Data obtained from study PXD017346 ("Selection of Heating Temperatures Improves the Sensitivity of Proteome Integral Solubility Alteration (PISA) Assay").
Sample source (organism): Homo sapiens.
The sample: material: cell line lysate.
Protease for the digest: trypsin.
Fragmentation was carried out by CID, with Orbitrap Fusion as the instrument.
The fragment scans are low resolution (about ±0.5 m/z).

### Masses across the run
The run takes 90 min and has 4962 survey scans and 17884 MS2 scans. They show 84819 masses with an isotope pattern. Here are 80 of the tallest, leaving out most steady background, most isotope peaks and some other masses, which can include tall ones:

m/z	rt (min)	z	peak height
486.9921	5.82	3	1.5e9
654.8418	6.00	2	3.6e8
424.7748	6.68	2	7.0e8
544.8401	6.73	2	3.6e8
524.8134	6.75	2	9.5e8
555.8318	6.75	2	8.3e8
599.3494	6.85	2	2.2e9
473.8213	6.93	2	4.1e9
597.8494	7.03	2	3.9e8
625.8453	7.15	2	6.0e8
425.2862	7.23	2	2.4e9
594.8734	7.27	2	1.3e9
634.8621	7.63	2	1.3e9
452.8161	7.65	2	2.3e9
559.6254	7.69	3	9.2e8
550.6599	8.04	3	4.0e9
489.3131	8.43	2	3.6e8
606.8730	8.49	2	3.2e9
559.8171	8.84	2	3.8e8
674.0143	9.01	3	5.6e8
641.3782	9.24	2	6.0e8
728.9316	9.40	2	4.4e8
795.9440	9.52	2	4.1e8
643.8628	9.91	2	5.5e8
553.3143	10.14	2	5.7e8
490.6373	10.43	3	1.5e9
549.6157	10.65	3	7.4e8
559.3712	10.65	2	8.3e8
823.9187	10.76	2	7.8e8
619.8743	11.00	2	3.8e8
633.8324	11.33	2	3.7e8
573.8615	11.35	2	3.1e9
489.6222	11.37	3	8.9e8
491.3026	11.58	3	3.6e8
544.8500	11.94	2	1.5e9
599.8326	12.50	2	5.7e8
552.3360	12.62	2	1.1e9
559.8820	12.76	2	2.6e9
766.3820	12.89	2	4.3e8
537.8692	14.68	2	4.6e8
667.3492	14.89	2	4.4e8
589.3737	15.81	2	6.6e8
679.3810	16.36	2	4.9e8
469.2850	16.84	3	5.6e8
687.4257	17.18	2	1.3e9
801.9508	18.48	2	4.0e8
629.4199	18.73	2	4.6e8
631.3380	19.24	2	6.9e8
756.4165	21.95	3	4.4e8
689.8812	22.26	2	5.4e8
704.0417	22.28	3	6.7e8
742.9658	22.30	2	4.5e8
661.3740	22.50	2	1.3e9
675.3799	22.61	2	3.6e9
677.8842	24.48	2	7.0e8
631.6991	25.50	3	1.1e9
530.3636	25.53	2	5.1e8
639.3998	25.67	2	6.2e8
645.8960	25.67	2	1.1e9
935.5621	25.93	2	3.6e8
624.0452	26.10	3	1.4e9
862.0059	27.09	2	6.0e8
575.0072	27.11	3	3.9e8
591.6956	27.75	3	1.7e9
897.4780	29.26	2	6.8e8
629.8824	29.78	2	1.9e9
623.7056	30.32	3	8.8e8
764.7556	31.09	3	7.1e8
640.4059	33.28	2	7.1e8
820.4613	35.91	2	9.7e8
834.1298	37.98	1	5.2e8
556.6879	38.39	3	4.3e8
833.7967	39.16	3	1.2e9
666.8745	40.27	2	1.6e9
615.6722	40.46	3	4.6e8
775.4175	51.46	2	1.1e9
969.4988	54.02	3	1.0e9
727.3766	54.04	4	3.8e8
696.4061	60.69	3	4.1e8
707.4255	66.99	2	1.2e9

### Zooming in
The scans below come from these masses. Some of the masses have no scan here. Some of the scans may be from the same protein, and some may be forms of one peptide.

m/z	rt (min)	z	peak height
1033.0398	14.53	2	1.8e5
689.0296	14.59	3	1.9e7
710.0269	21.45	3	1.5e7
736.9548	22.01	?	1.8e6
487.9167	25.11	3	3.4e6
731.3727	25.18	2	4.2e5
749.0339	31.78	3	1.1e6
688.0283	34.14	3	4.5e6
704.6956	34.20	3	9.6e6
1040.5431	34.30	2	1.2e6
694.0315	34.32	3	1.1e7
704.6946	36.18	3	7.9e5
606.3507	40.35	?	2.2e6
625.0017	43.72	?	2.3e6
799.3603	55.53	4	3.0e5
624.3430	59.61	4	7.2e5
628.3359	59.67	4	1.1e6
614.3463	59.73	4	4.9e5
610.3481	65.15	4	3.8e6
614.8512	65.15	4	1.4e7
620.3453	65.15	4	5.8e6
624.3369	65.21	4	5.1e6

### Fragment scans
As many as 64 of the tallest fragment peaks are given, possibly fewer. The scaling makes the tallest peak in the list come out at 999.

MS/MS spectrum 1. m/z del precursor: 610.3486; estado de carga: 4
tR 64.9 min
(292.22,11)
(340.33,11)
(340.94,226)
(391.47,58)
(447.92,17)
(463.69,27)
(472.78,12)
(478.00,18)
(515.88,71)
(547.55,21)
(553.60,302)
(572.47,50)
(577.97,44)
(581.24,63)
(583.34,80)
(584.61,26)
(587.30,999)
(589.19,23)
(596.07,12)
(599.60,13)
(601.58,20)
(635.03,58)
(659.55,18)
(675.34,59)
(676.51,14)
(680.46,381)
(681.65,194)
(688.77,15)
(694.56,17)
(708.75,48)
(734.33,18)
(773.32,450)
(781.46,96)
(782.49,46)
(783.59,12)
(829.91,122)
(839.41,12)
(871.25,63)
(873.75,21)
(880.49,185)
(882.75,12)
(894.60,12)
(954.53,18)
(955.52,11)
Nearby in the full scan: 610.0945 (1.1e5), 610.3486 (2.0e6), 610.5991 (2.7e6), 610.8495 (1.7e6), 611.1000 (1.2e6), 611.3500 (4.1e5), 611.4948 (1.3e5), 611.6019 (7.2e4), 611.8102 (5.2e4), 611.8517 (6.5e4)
Peak annotations: y5 (583.34), y6 +P (680.46), y6²⁺ (340.94), y7 +T (781.46), y7²⁺ (391.47), b4 (675.34), b11²⁺ (635.03), b13²⁺ +FE (773.32), b14²⁺ +I (829.91), b4 iso1 (676.51), y6 iso1 (681.65), y7 iso1 (782.49)
Possible peptides:
1. [TMT6plex]-MSVQPTVS[Dehydrated]LGGFEITPPVVLR, 20%
2. [TMT6plex]-MSVQPT[Dehydrated]VSLGGFEITPPVVLR, 15%
Protein: Nucleophosmin (NPM1, P06748), if the peptide is right

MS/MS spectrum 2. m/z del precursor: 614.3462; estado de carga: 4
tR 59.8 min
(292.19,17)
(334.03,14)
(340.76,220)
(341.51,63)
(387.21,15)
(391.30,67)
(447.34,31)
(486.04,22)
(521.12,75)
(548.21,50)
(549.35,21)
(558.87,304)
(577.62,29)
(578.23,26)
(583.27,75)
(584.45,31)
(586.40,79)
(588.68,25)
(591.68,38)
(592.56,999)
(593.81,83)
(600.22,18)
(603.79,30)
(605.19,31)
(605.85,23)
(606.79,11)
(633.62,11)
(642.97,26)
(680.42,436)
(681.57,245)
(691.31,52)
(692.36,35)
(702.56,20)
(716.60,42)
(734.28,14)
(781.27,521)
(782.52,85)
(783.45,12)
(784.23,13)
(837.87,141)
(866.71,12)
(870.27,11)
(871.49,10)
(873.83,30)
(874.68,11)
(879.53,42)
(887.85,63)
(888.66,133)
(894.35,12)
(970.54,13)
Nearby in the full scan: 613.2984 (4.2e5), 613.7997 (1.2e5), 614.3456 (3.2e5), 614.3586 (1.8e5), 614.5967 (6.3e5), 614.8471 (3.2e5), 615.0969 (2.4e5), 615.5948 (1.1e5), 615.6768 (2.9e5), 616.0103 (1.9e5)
Peak annotations: y5 (583.27), y6 +P (680.42), y6²⁺ (340.76), y7²⁺ +T (391.30), b4 (691.31), b12²⁺ (716.60), b14²⁺ +EI (837.87), b15²⁺ +T (887.85), y7 or b13²⁺ (781.27), y5 iso1 (584.45), y6 iso1 (681.57)
Possible peptides:
1. [TMT6plex]-M[Oxidation]SVQPT[Dehydrated]VSLGGFEITPPVVLR, 45%
2. [TMT6plex]-M[Oxidation]SVQPTVS[Dehydrated]LGGFEITPPVVLR, 25%
3. [TMT6plex]-M[Oxidation]SVQPTVSLGGFE[Dehydrated]ITPPVVLR, 5%
Protein: Nucleophosmin (NPM1, P06748), if the peptide is right

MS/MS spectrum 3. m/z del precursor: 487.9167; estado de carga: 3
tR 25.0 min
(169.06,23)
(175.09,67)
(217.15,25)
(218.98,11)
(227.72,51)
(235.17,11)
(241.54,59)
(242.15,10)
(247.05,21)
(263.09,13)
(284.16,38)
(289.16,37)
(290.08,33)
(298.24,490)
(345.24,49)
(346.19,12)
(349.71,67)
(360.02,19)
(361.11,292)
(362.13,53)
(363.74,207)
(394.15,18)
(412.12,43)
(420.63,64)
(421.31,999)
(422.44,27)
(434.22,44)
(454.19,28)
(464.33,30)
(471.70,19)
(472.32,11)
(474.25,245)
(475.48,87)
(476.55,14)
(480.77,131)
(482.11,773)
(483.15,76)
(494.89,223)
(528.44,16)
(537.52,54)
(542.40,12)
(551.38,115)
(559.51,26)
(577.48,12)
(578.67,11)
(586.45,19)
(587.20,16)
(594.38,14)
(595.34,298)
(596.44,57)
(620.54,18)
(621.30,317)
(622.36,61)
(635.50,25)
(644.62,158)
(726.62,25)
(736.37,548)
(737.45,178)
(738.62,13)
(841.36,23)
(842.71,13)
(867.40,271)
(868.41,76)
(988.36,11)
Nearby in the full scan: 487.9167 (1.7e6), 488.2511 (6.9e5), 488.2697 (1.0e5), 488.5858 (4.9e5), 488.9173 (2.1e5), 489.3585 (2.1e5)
Peak annotations: y1 +R (175.09), y3 +AD (361.11), y4 +L (474.25), y5 +F (621.30), y6 +D (736.37), y7 +M (867.40), y7²⁺ (434.22), y9²⁺ +HL (559.51), b1 +[TMT6plex]-D (345.24), b3 +HL (595.34), b3²⁺ (298.24), b4²⁺ +M (363.74), b5 +D (841.36), b5²⁺ (421.31), b6²⁺ +F (494.89), b7²⁺ +L (551.38), b9²⁺ +AD (644.62), a2 (454.19), y3 iso1 (362.13), b3 iso1 (596.44), y5 iso1 (622.36), y6 iso1 (737.45), y7 iso1 (868.41)
Possible peptides:
1. [TMT6plex]-DHLMDFLADR, 99%
Protein: Complement component 1 Q subcomponent-binding protein, mitochondrial (C1QBP, Q07021)

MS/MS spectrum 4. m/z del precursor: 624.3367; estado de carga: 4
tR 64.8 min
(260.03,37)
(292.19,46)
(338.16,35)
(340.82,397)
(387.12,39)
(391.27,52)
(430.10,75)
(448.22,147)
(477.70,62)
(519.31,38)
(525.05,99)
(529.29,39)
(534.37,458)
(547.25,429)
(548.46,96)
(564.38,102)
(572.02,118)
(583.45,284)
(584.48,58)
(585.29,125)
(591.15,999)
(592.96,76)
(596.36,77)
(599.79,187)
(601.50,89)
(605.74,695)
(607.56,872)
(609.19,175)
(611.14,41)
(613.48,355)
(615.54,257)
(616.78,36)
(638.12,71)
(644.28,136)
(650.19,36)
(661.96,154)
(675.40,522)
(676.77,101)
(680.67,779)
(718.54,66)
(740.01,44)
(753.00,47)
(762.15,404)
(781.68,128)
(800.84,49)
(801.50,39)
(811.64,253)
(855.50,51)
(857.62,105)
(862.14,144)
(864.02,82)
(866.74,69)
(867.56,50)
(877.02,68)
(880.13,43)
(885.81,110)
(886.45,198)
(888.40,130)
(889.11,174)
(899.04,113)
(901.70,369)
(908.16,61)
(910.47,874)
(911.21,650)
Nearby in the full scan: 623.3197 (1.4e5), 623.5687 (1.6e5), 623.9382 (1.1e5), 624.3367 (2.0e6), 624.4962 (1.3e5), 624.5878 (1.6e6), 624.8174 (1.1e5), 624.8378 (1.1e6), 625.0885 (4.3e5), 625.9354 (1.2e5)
Peak annotations: y5 (583.45), y6 +P (680.67), y6²⁺ (340.82), y7 +T (781.68), y12²⁺ (661.96), y13²⁺ +L (718.54), y14²⁺ +S (762.15), y15²⁺ +V (811.64), y16²⁺ +T (862.14), y17²⁺ +P (910.47), b2 +[TMT6plex]-MS (448.22), b3 +V (547.25), b4 +Q (675.40), b10²⁺ (615.54), b11²⁺ +G (644.28), b14²⁺ +FE[Cation:Ca]I (857.62), b15²⁺ +T (908.16), b3-H2O (529.29), b6-H2O (855.50), b15-H2O²⁺ (899.04), a3 (519.31), y5 iso1 (584.48)
Possible peptides:
1. [TMT6plex]-MSVQPTVSLGGFEITPPVVLR + a calcium ion in place of two protons (+37.947 Da) (site open), 90%
Protein: Nucleophosmin (NPM1, P06748)

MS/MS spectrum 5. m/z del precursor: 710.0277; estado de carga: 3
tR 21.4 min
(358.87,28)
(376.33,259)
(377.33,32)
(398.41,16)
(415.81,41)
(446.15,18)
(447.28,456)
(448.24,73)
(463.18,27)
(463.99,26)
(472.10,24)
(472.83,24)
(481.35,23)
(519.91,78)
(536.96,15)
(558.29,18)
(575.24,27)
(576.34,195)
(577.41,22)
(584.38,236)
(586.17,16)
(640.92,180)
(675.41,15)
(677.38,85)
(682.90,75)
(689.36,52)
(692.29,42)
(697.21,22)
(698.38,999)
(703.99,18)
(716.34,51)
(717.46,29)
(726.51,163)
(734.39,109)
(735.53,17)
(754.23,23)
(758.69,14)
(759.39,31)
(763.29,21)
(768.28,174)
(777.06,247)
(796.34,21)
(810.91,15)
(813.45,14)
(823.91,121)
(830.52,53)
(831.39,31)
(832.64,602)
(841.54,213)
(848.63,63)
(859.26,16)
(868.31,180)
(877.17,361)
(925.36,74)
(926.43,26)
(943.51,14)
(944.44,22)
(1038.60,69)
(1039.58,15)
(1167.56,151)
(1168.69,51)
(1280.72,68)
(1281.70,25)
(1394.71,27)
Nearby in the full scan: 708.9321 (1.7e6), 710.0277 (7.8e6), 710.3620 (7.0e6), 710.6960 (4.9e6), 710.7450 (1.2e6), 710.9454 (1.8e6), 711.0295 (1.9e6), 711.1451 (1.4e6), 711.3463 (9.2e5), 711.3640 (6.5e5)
Peak annotations: y1 +K[TMT6plex] (376.33), y2 +A (447.28), y3 +E (576.34), y4 +T (677.38), y5 +G (734.39), y7²⁺ +LN (481.35), b5 (796.34), b6 +E (925.36), b7 +L (1038.60), b7²⁺ (519.91), b8 +E (1167.56), b8²⁺ (584.38), b9 +L (1280.72), b9²⁺ (640.92), b10 +N (1394.71), b11²⁺ +G (726.51), b12²⁺ +T (777.06), b13²⁺ +E (841.54), b14²⁺ +A (877.17), y5-H2O (716.34), y6-H2O (830.52), y13-H2O²⁺ (823.91), b8-H2O²⁺ (575.24), b13-H2O²⁺ or y13²⁺ (832.64), y2 iso1 (448.24), y3 iso1 (577.41), y5 iso1 (735.53), y6-H2O iso1 (831.39), b6 iso1 (926.43), b7 iso1 (1039.58), b8 iso1 (1168.69), b9 iso1 (1281.70)
Possible peptides:
1. [TMT6plex]-M[Oxidation]SGGW[Dioxidation]ELELNGTEAK[TMT6plex], 85%
Protein: Complement component 1 Q subcomponent-binding protein, mitochondrial (C1QBP, Q07021)

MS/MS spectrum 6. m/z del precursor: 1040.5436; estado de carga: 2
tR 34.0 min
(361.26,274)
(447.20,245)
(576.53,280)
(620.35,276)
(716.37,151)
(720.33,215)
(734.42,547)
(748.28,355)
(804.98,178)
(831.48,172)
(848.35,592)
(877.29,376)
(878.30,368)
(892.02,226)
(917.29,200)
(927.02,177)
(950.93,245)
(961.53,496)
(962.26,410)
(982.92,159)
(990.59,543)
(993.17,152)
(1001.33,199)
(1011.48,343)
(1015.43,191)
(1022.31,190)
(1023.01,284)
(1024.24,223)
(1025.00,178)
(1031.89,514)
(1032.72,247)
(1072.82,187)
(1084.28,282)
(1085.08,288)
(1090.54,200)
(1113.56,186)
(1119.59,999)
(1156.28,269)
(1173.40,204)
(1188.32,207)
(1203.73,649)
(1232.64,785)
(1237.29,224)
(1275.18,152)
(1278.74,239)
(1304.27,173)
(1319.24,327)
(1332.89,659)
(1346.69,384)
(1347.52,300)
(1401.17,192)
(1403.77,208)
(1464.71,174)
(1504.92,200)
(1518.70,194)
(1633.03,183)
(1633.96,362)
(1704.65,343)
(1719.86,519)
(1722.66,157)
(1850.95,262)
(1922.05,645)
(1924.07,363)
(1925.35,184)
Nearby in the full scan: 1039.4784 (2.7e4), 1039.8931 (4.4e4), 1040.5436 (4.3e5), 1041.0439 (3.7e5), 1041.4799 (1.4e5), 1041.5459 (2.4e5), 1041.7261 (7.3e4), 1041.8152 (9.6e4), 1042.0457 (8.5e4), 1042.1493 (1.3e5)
Relative to scan 5, the neutral mass is about 47.99 Da lighter. The peaks in common include scan 5's y2, y3 and y5. Moved by the same mass: scan 5's b5 to 748.28, b6 to 877.29, b7 to 990.59, b8 to 1119.59, b9 to 1232.64.
Peak annotations: y2 +AK[TMT6plex] (447.20), y3 +E (576.53), y5 +GT (734.42), y6 +N (848.35), y7 +L (961.53), y8 +E (1090.54), y9 +L (1203.73), y10 +E (1332.89), y11 +W (1518.70), y13 +GG (1633.03), y14 +S (1719.86), b1 +[TMT6plex]-M (361.26), b5 (748.28), b6 +E (877.29), b7 +L (990.59), b8 +E (1119.59), b9 +L (1232.64), b10 +N (1346.69), b11 +G (1403.77), b12 +T (1504.92), b13 +E (1633.96), b14 +A (1704.65), y5-H2O (716.37), y6-NH3 (831.48), a5 (720.33), parent-H2O²⁺ (1031.89), b10 iso1 (1347.52)
Possible peptides:
1. [TMT6plex]-MSGGWELELNGTEAK[TMT6plex], 99%
Protein: Complement component 1 Q subcomponent-binding protein, mitochondrial (C1QBP, Q07021)

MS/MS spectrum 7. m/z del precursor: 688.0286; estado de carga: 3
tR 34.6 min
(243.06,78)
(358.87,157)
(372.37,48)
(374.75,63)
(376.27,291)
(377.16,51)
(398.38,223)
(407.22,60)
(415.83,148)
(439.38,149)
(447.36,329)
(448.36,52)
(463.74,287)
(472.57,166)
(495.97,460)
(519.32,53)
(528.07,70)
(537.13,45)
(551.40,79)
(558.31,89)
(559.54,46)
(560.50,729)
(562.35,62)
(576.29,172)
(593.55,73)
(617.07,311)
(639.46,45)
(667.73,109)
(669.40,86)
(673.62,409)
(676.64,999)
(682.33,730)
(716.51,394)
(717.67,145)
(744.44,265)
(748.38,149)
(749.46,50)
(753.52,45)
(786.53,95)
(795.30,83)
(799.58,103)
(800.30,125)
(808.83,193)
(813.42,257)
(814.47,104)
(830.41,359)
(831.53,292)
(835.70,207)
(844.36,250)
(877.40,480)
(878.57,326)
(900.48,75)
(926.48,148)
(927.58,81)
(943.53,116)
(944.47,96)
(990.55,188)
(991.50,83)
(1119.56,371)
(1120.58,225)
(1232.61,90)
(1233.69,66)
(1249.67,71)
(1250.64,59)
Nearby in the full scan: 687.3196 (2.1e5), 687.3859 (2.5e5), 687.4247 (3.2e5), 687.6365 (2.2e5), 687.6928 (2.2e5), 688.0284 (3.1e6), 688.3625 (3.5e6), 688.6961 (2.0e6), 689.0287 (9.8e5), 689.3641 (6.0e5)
Relative to scan 6, the neutral mass is about 18.01 Da lighter. Shared peaks include scan 6's b5, b6, b7, b8, b9, y2 and y3. Moved by the same mass: scan 6's y5 to 716.51, y6 to 830.41, y7 to 943.53.
Peak annotations: y1 +K[TMT6plex] (376.27), y2 +A (447.36), y3 +E (576.29), y5 +GT[Dehydrated] (716.51), y5²⁺ (358.87), y6 +N (830.41), y6²⁺ (415.83), y7 +L (943.53), y7²⁺ (472.57), y8²⁺ +E (537.13), y9²⁺ +L (593.55), b4 (562.35), b5 +W (748.38), b5²⁺ (374.75), b6 +E (877.40), b6²⁺ (439.38), b7 +L (990.55), b7²⁺ (495.97), b8 +E (1119.56), b8²⁺ (560.50), b9 +L (1232.61), b9²⁺ (617.07), b10²⁺ +N (673.62), b13²⁺ +GT[Dehydrated]E (808.83), b14²⁺ +A (844.36), y3-H2O (558.31), y6-NH3 (813.42), y7-NH3 (926.48), b8-H2O²⁺ (551.40), y7-NH3²⁺ or y7-H2O²⁺ (463.74), b13-H2O²⁺ or y13-NH3²⁺ (799.58), parent-H2O³⁺ (682.33), y1 iso1 (377.16), y5 iso1 (717.67), b5 iso1 (749.46), y6-NH3 iso1 (814.47), b6 iso1 (878.57), y7-NH3 iso1 (927.58), b7 iso1 (991.50), b8 iso1 (1120.58), b9 iso1 (1233.69)
Possible peptides:
1. [TMT6plex]-MSGGWELELNGT[Dehydrated]EAK[TMT6plex], 85%
Protein: Complement component 1 Q subcomponent-binding protein, mitochondrial (C1QBP, Q07021)

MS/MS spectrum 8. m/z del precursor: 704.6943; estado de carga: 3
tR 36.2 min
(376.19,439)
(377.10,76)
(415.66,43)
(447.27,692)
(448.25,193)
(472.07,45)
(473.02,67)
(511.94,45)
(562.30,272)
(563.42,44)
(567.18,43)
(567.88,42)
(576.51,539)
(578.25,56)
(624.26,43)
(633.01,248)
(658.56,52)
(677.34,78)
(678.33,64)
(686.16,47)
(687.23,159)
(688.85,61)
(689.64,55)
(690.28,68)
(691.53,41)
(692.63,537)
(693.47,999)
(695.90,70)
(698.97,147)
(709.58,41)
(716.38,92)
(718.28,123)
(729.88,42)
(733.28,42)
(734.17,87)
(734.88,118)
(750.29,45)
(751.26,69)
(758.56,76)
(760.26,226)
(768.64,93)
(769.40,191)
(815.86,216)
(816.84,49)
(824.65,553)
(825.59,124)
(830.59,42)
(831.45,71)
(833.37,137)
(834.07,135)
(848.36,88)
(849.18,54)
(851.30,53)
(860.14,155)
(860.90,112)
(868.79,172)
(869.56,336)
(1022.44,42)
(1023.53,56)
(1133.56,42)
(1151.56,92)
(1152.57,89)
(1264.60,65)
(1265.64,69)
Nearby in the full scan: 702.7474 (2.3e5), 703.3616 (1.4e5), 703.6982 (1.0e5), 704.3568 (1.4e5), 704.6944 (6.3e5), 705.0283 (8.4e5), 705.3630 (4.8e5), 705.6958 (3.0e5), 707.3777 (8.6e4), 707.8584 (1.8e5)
Against scan 5, the neutral mass is about 16.00 Da lighter. The peaks in common include that scan's y1, y2 and y4. Moved by the same mass, divided by the ion's charge: scan 5's b7 to 1022.44, b7²⁺ to 511.94, b8 to 1151.56, b9 to 1264.60, b9²⁺ to 633.01.
Peak annotations: y1 +K[TMT6plex] (376.19), y2 +A (447.27), y4 +TE (677.34), y6 +NG (848.36), b4 (562.30), b7 +W[Dioxidation]EL (1022.44), b7²⁺ (511.94), b8 +E (1151.56), b9 +L (1264.60), b9²⁺ (633.01), b11²⁺ +NG (718.28), b14²⁺ +TEA (868.79), y5-H2O (716.38), y6-NH3 (831.45), b8-H2O (1133.56), b14-H2O²⁺ (860.14), y3 or b8²⁺ (576.51), b13²⁺ or y13²⁺ (833.37), parent-H2O³⁺ (698.97), y1 iso1 (377.10), b4 iso1 (563.42), y6 iso1 (849.18)
Possible peptides:
1. [TMT6plex]-MSGGW[Dioxidation]ELELNGTEAK[TMT6plex], 75%
2. [TMT6plex]-M[Dioxidation]SGGWELELNGTEAK[TMT6plex], 10%
Protein: Complement component 1 Q subcomponent-binding protein, mitochondrial (C1QBP, Q07021)

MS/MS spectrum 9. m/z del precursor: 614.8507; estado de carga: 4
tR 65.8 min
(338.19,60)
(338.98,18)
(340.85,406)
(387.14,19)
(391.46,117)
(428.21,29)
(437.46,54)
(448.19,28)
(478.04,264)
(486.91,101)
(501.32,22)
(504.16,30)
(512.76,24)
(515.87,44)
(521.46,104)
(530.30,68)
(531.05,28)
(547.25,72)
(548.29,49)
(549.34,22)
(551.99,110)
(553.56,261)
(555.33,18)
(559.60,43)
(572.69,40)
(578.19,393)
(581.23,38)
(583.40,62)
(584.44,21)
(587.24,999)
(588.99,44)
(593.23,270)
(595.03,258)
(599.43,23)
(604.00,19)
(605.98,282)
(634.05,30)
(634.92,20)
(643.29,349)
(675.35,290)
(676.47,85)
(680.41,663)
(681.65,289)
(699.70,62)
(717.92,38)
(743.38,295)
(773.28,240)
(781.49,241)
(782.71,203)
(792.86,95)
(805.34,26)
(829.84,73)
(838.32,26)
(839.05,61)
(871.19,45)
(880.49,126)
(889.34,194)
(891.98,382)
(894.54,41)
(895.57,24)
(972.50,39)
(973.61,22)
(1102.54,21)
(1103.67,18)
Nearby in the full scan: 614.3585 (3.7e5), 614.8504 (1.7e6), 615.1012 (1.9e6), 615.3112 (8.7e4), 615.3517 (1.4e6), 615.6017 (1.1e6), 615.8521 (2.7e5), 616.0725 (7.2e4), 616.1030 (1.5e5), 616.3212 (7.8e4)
Compared with scan 4, the neutral mass is about 37.94 Da lighter. The peaks in common include that scan's b2, b3, b4, y5, y6, y6²⁺ and y7. Shifted by that mass, divided by the ion's charge: that scan's b15²⁺ to 889.34, y12²⁺ to 643.29, y14²⁺ to 743.38, y15²⁺ to 792.86, y17²⁺ to 891.98.
Peak annotations: y5 (583.40), y6 +P (680.41), y6²⁺ (340.85), y7 +T (781.49), y7²⁺ (391.46), y8 +I (894.54), y12²⁺ (643.29), y14²⁺ +SL (743.38), y15²⁺ +V (792.86), y17²⁺ +PT (891.98), b2 +[TMT6plex]-MS (448.19), b3 +V (547.25), b4 +Q (675.35), b7 +PTV (972.50), b7²⁺ (486.91), b15²⁺ (889.34), y5 iso1 (584.44), b4 iso1 (676.47), y8 iso1 (895.57), b7 iso1 (973.61)
Possible peptides:
1. [TMT6plex]-MSVQPTVSLGGFEITPPVVLR, 99%
Protein: Nucleophosmin (NPM1, P06748)

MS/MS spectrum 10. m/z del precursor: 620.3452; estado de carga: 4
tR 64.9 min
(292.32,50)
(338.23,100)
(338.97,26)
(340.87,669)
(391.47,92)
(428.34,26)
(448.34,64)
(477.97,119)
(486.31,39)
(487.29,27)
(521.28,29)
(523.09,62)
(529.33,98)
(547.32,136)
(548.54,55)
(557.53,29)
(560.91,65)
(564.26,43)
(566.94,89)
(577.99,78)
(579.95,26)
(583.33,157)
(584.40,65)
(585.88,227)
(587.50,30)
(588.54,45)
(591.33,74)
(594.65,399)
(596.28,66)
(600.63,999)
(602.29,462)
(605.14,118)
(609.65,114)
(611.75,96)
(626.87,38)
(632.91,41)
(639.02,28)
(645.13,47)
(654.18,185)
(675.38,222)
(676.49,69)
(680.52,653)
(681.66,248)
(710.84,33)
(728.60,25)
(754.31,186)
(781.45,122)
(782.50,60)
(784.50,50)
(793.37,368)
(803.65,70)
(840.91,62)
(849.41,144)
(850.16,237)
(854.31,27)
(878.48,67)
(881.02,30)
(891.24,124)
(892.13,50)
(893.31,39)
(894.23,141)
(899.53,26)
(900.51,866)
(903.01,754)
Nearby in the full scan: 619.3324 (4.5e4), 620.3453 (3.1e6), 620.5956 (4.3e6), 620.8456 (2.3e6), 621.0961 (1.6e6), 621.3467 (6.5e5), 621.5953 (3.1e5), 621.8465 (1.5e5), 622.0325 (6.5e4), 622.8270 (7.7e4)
Relative to scan 9, the neutral mass is about 21.98 Da heavier. Shared peaks include scan 9's b3, b4, y5, y6, y6²⁺, y7 and y7²⁺. Moved by the same mass, divided by the ion's charge: scan 9's y12²⁺ to 654.18.
Peak annotations: y4 (486.31), y5 +P (583.33), y6 +P (680.52), y6²⁺ (340.87), y7 +T (781.45), y7²⁺ (391.47), y12²⁺ (654.18), b3 +[TMT6plex]-MSV (547.32), b4 +Q (675.38), b4²⁺ (338.23), b13²⁺ (793.37), b14²⁺ +I (849.41), b3-H2O (529.33), b5-H2O or y14²⁺ (754.31), y5 iso1 (584.40), b4 iso1 (676.49), y6 iso1 (681.66), y7 iso1 (782.50)
Possible peptides:
1. [TMT6plex]-MSVQPTVSLGGFEITPPVVLR + a sodium ion in place of a proton (+21.982 Da) (site open), 90%
Protein: Nucleophosmin (NPM1, P06748)

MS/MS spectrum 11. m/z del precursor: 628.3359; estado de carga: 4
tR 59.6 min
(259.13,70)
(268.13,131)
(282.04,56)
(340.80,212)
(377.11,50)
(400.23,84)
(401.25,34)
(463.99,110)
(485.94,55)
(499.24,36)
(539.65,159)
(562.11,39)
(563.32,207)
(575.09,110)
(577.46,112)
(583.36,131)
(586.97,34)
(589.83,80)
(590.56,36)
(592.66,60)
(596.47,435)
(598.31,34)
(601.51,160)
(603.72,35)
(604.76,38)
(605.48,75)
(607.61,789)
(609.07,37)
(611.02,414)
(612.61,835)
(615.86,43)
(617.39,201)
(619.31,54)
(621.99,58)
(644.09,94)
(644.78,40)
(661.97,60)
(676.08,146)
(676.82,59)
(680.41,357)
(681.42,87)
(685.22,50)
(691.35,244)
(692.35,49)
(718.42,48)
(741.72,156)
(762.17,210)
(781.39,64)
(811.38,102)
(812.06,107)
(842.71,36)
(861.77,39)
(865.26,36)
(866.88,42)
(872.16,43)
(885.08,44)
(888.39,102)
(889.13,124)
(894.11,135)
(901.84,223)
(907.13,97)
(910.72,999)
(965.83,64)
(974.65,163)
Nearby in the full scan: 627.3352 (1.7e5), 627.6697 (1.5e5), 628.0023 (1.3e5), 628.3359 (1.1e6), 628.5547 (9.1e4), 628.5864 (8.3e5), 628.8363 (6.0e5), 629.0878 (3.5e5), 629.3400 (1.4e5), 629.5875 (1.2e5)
Against scan 4, the neutral mass is about 16.00 Da heavier. Recurring here: that scan's y6, y6²⁺, y7, y12²⁺, y13²⁺, y14²⁺, y15²⁺ and y17²⁺. Shifted by that mass: scan 4's b3 to 563.32, b4 to 691.35.
Peak annotations: y5 (583.36), y6 +P (680.41), y6²⁺ (340.80), y7 +T (781.39), y10²⁺ +FE[Cation:Ca]I (604.76), y12²⁺ +GG (661.97), y13²⁺ +L (718.42), y14²⁺ +S (762.17), y15²⁺ +V (811.38), y17²⁺ +PT (910.72), y18²⁺ +Q (974.65), b1 +[TMT6plex]-M[Oxidation] (377.11), b3 +SV (563.32), b4 +Q (691.35), b15-H2O²⁺ (907.13), y6 iso1 (681.42), b4 iso1 (692.35)
Possible peptides:
1. [TMT6plex]-M[Oxidation]SVQPTVSLGGFEITPPVVLR with a calcium ion in place of two protons (+37.947 Da) (unlocalised), 90%
Protein: Nucleophosmin (NPM1, P06748)

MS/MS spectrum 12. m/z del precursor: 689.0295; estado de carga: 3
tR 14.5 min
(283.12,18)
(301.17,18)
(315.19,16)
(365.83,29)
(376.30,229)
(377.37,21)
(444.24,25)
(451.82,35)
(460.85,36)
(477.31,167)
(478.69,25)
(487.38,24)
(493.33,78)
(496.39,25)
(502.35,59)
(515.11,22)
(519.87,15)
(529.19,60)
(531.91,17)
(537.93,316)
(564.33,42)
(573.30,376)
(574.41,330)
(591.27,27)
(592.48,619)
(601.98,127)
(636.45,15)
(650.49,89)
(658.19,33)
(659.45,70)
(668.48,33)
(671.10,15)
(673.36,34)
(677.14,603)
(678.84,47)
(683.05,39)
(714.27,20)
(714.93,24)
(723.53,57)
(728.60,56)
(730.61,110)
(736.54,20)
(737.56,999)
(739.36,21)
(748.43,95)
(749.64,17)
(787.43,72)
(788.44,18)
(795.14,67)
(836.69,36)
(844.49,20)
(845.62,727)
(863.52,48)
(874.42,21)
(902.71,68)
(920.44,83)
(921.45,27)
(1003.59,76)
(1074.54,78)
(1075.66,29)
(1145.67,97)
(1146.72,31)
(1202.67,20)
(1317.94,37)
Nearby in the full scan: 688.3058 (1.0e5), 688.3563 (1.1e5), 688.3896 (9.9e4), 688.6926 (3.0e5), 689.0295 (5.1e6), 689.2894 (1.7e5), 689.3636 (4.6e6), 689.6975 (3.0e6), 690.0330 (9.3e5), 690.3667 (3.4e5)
Peak annotations: y1 +K[TMT6plex] (376.30), y2 +T (477.31), y3 +D (592.48), y5 +GV (748.43), y6 +D (863.52), y7 +G (920.44), y7²⁺ (460.85), y8²⁺ +A (496.39), b5 (787.43), b6 +S (874.42), b7 +E (1003.59), b8 +A (1074.54), b8²⁺ (537.93), b9 +A (1145.67), b9²⁺ (573.30), b10 +G (1202.67), b10²⁺ (601.98), b11²⁺ +D (659.45), b13²⁺ +GV (737.56), b15²⁺ +DT (845.62), y4-H2O (673.36), b9-H2O²⁺ (564.33), b11-H2O²⁺ (650.49), b12-H2O²⁺ (678.84), y1 iso1 (377.37), b5 iso1 (788.44), y7 iso1 (921.45), b8 iso1 (1075.66), b9 iso1 (1146.72)
Possible peptides:
1. [TMT6plex]-LSVEESEAAGDGVDTK[TMT6plex], 99%
Protein: Nuclear autoantigenic sperm protein (NASP, P49321)

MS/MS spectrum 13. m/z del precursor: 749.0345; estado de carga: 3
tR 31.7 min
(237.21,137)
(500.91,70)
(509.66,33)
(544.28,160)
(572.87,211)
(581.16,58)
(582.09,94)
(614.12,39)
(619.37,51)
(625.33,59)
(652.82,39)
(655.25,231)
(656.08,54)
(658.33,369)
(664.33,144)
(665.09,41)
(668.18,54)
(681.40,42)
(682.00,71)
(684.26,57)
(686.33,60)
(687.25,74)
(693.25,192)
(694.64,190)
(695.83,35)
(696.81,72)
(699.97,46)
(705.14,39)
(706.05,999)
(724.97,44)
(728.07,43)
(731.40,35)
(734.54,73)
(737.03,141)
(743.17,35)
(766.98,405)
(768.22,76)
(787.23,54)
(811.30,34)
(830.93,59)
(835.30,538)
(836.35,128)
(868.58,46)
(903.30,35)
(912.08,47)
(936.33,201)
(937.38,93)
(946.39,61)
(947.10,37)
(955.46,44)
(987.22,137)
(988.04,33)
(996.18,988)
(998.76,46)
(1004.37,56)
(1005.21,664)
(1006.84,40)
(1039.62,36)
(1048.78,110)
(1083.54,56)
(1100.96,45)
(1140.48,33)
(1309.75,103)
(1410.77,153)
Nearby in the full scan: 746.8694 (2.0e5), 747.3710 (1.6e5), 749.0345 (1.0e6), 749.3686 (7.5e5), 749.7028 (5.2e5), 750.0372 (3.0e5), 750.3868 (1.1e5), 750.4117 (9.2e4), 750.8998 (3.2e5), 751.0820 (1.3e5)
Peak annotations: y2 +SM (237.21), y8 (681.40), y10 +PG (835.30), y11 +T (936.33), y12 +F (1083.54), y13 +G (1140.48), b10²⁺ (582.09), b11 +F (1309.75), b11²⁺ (655.25), b12 +T (1410.77), b12²⁺ (706.05), b17²⁺ (868.58), b18²⁺ +S (912.08), b19²⁺ +S (955.46), b20²⁺ +V (1005.21), b21²⁺ +S (1048.78), y8-NH3 (664.33), b20-H2O²⁺ (996.18), b21-H2O²⁺ (1039.62), y10 iso1 (836.35), y11 iso1 (937.38)
Possible peptides:
1. [TMT6plex]-ATLVESSTSGFTPGGGGSSVSM, 90%
Protein: Nuclear autoantigenic sperm protein (NASP, P49321)

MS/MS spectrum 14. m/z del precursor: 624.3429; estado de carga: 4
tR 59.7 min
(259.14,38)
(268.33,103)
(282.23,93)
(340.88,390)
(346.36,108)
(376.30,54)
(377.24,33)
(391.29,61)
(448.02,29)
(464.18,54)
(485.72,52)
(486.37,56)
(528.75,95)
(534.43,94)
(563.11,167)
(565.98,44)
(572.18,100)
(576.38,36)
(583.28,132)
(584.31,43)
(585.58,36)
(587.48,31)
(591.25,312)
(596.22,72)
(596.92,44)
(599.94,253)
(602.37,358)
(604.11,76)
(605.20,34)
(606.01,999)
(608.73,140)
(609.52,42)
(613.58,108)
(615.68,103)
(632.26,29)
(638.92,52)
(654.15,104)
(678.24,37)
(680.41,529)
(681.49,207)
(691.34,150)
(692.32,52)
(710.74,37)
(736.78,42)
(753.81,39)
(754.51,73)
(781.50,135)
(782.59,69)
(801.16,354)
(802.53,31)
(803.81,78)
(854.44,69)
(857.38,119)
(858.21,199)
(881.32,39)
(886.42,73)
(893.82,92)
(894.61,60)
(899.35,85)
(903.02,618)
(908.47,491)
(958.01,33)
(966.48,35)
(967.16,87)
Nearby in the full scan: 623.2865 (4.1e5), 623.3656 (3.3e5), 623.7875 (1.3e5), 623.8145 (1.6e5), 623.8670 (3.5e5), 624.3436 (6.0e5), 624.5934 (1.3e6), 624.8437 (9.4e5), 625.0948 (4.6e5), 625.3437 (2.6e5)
Compared with scan 10, the neutral mass is about 15.99 Da heavier. Recurring here: scan 10's y4, y5, y6, y6²⁺, y7 and y12²⁺. Moved by the same mass, divided by the ion's charge: that scan's b4 to 691.34, b4²⁺ to 346.36, b13²⁺ to 801.16, b14²⁺ to 857.38.
Peak annotations: y4 (486.37), y5 +P (583.28), y6 +P (680.41), y6²⁺ (340.88), y7 +T (781.50), y10²⁺ +FE[Cation:Na]I (596.92), y12²⁺ +GG (654.15), y14²⁺ +SL (753.81), y18²⁺ (966.48), b2 +[TMT6plex]-M[Oxidation]S (464.18), b3²⁺ +V (282.23), b4 +Q (691.34), b4²⁺ (346.36), b13²⁺ (801.16), b14²⁺ +I (857.38), y5 iso1 (584.31), y6 iso1 (681.49), b4 iso1 (692.32), y7 iso1 (782.59)
Possible peptides:
1. [TMT6plex]-M[Oxidation]SVQPTVSLGGFEITPPVVLR, carrying a sodium ion in place of a proton (+21.982 Da) at an undetermined site, 90%
Protein: Nucleophosmin (NPM1, P06748)

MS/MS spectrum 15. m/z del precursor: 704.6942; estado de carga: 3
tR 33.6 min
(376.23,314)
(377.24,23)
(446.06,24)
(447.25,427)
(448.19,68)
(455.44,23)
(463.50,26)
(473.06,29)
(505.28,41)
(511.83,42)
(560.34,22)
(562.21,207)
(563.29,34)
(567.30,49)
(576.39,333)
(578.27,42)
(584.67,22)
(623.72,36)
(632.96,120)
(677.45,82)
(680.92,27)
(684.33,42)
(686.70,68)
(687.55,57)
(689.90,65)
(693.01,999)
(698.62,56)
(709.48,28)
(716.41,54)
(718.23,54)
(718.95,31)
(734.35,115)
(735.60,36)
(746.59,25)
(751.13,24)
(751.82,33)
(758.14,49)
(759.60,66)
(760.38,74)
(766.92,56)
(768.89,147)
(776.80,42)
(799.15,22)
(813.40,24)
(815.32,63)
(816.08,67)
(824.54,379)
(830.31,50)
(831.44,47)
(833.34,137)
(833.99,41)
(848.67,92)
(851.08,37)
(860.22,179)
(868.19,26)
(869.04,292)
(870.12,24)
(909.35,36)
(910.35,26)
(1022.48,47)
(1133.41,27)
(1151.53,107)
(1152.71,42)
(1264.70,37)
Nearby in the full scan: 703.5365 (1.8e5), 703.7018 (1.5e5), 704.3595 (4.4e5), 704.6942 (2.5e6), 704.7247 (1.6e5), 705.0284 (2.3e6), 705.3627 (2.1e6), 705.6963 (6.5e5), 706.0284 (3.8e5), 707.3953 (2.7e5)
Against scan 5, the neutral mass is about 16.00 Da lighter. Shared peaks include scan 5's y1, y2, y4 and y5. Moved by the same mass, divided by the ion's charge: scan 5's b6 to 909.35, b7 to 1022.48, b7²⁺ to 511.83, b8 to 1151.53, b9 to 1264.70.
Peak annotations: y1 +K[TMT6plex] (376.23), y2 +A (447.25), y4 +TE (677.45), y5 +G (734.35), b3 +[TMT6plex]-MSG (505.28), b4 +G (562.21), b6 +W[Dioxidation]E (909.35), b7 +L (1022.48), b7²⁺ (511.83), b8 +E (1151.53), b9 +L (1264.70), b9²⁺ (632.96), b10²⁺ +N (689.90), b12²⁺ +GT (768.89), b14²⁺ +EA (869.04), y5-H2O (716.41), b13-H2O²⁺ (824.54), y3 or b8²⁺ (576.39), b13²⁺ or y13²⁺ (833.34), b14-H2O²⁺ or b14-NH3²⁺ (860.22), y1 iso1 (377.24), b4 iso1 (563.29), b6 iso1 (910.35), b8 iso1 (1152.71)
Possible peptides:
1. [TMT6plex]-MSGGW[Dioxidation]ELELNGTEAK[TMT6plex], 85%
Protein: Complement component 1 Q subcomponent-binding protein, mitochondrial (C1QBP, Q07021)

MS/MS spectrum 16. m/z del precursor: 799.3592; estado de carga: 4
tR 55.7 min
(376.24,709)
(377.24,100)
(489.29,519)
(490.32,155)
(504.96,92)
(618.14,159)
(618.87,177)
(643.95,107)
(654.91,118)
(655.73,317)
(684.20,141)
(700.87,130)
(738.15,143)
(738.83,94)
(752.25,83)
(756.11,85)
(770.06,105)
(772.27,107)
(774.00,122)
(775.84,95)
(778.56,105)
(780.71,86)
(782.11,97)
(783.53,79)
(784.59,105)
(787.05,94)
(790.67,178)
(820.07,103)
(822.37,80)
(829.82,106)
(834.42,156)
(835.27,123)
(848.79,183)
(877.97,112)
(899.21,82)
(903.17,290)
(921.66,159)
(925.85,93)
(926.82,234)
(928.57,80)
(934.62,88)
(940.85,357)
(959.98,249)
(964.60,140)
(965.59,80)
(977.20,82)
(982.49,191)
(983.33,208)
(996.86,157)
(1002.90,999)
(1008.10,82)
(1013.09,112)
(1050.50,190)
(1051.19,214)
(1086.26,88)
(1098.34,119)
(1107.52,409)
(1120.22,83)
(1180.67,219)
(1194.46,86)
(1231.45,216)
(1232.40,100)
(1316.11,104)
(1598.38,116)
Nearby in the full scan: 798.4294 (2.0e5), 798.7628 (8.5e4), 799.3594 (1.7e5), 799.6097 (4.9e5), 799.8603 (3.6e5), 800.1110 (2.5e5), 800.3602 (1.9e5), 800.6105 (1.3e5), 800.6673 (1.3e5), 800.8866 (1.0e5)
Peak annotations: y1 +K[TMT6plex] (376.24), y2 +L (489.29), y3 +E (618.14), y4 +C[Carbamidomethyl] (778.56), y6 +FG (982.49), y14³⁺ (655.73), y23³⁺ (1008.10), b4 (504.96), b8 (1013.09), b10 +MS (1231.45), b17²⁺ (1050.50), b19²⁺ +LF (1180.67), b16-H2O²⁺ (959.98), y1 iso1 (377.24), y2 iso1 (490.32), b10 iso1 (1232.40)
Possible peptides:
1. [Acetyl]-MEDSM[Oxidation]DMDMSPLRPQNYLFGC[Carbamidomethyl]ELK[TMT6plex], 30%
2. [Acetyl]-MEDSMDM[Oxidation]DMSPLRPQNYLFGC[Carbamidomethyl]ELK[TMT6plex], 30%
3. [Acetyl]-M[Oxidation]EDSMDMDMSPLRPQNYLFGC[Carbamidomethyl]ELK[TMT6plex], 20%
4. [Acetyl]-MEDSMDMDM[Oxidation]SPLRPQNYLFGC[Carbamidomethyl]ELK[TMT6plex], 15%
Protein: Nucleophosmin (NPM1, P06748)

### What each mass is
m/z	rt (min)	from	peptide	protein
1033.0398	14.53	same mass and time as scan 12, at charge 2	[TMT6plex]-LSVEESEAAGDGVDTK[TMT6plex]	NASP
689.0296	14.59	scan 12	[TMT6plex]-LSVEESEAAGDGVDTK[TMT6plex]	NASP
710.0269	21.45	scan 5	[TMT6plex]-M[Oxidation]SGGW[Dioxidation]ELELNGTEAK[TMT6plex]	C1QBP
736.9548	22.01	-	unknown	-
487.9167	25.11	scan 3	[TMT6plex]-DHLMDFLADR	C1QBP
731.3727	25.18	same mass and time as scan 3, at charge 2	[TMT6plex]-DHLMDFLADR	C1QBP
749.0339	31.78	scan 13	[TMT6plex]-ATLVESSTSGFTPGGGGSSVSM	NASP
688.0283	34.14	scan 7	[TMT6plex]-MSGGWELELNGT[Dehydrated]EAK[TMT6plex]	C1QBP
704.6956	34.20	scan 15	[TMT6plex]-MSGGW[Dioxidation]ELELNGTEAK[TMT6plex]	C1QBP
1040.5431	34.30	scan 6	[TMT6plex]-MSGGWELELNGTEAK[TMT6plex]	C1QBP
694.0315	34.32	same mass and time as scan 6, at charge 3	[TMT6plex]-MSGGWELELNGTEAK[TMT6plex]	C1QBP
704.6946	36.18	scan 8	[TMT6plex]-MSGGW[Dioxidation]ELELNGTEAK[TMT6plex] (site uncertain)	C1QBP
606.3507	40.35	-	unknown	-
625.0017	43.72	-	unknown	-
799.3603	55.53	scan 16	[Acetyl]-MEDSM[Oxidation]DMDMSPLRPQNYLFGC[Carbamidomethyl]ELK[TMT6plex] (site uncertain)	NPM1
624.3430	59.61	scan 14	[TMT6plex]-M[Oxidation]SVQPTVSLGGFEITPPVVLR, carrying a sodium ion in place of a proton (+21.982 Da) at an undetermined site	NPM1
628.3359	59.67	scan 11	[TMT6plex]-M[Oxidation]SVQPTVSLGGFEITPPVVLR and a calcium ion in place of two protons (+37.947 Da), position not fixed by the fragments	NPM1
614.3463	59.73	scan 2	[TMT6plex]-M[Oxidation]SVQPT[Dehydrated]VSLGGFEITPPVVLR (only a guess)	NPM1, if the peptide is right
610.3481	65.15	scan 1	[TMT6plex]-MSVQPTVS[Dehydrated]LGGFEITPPVVLR (only a guess)	NPM1, if the peptide is right
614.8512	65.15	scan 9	[TMT6plex]-MSVQPTVSLGGFEITPPVVLR	NPM1
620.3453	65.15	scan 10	[TMT6plex]-MSVQPTVSLGGFEITPPVVLR with a sodium ion in place of a proton (+21.982 Da) (unlocalised)	NPM1
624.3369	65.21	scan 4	[TMT6plex]-MSVQPTVSLGGFEITPPVVLR plus a calcium ion in place of two protons (+37.947 Da), site not determined	NPM1

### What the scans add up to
- Scans 3, 5, 6, 7, 8 and 15: 2 peptides of Complement component 1 Q subcomponent-binding protein, mitochondrial (C1QBP, Q07021). These scans cover residues 105-119 and 237-246 of its 282 residues.
- Scans 4, 9, 10, 11, 14 and 16: 2 peptides of Nucleophosmin (NPM1, P06748). These scans cover residues 1-24 and 81-101 of its 294 residues. Scans 1 and 2 may belong here too.
- Scans 12 and 13: 2 peptides of Nuclear autoantigenic sperm protein (NASP, P49321). These scans cover residues 427-442 and 672-693 of its 788 residues.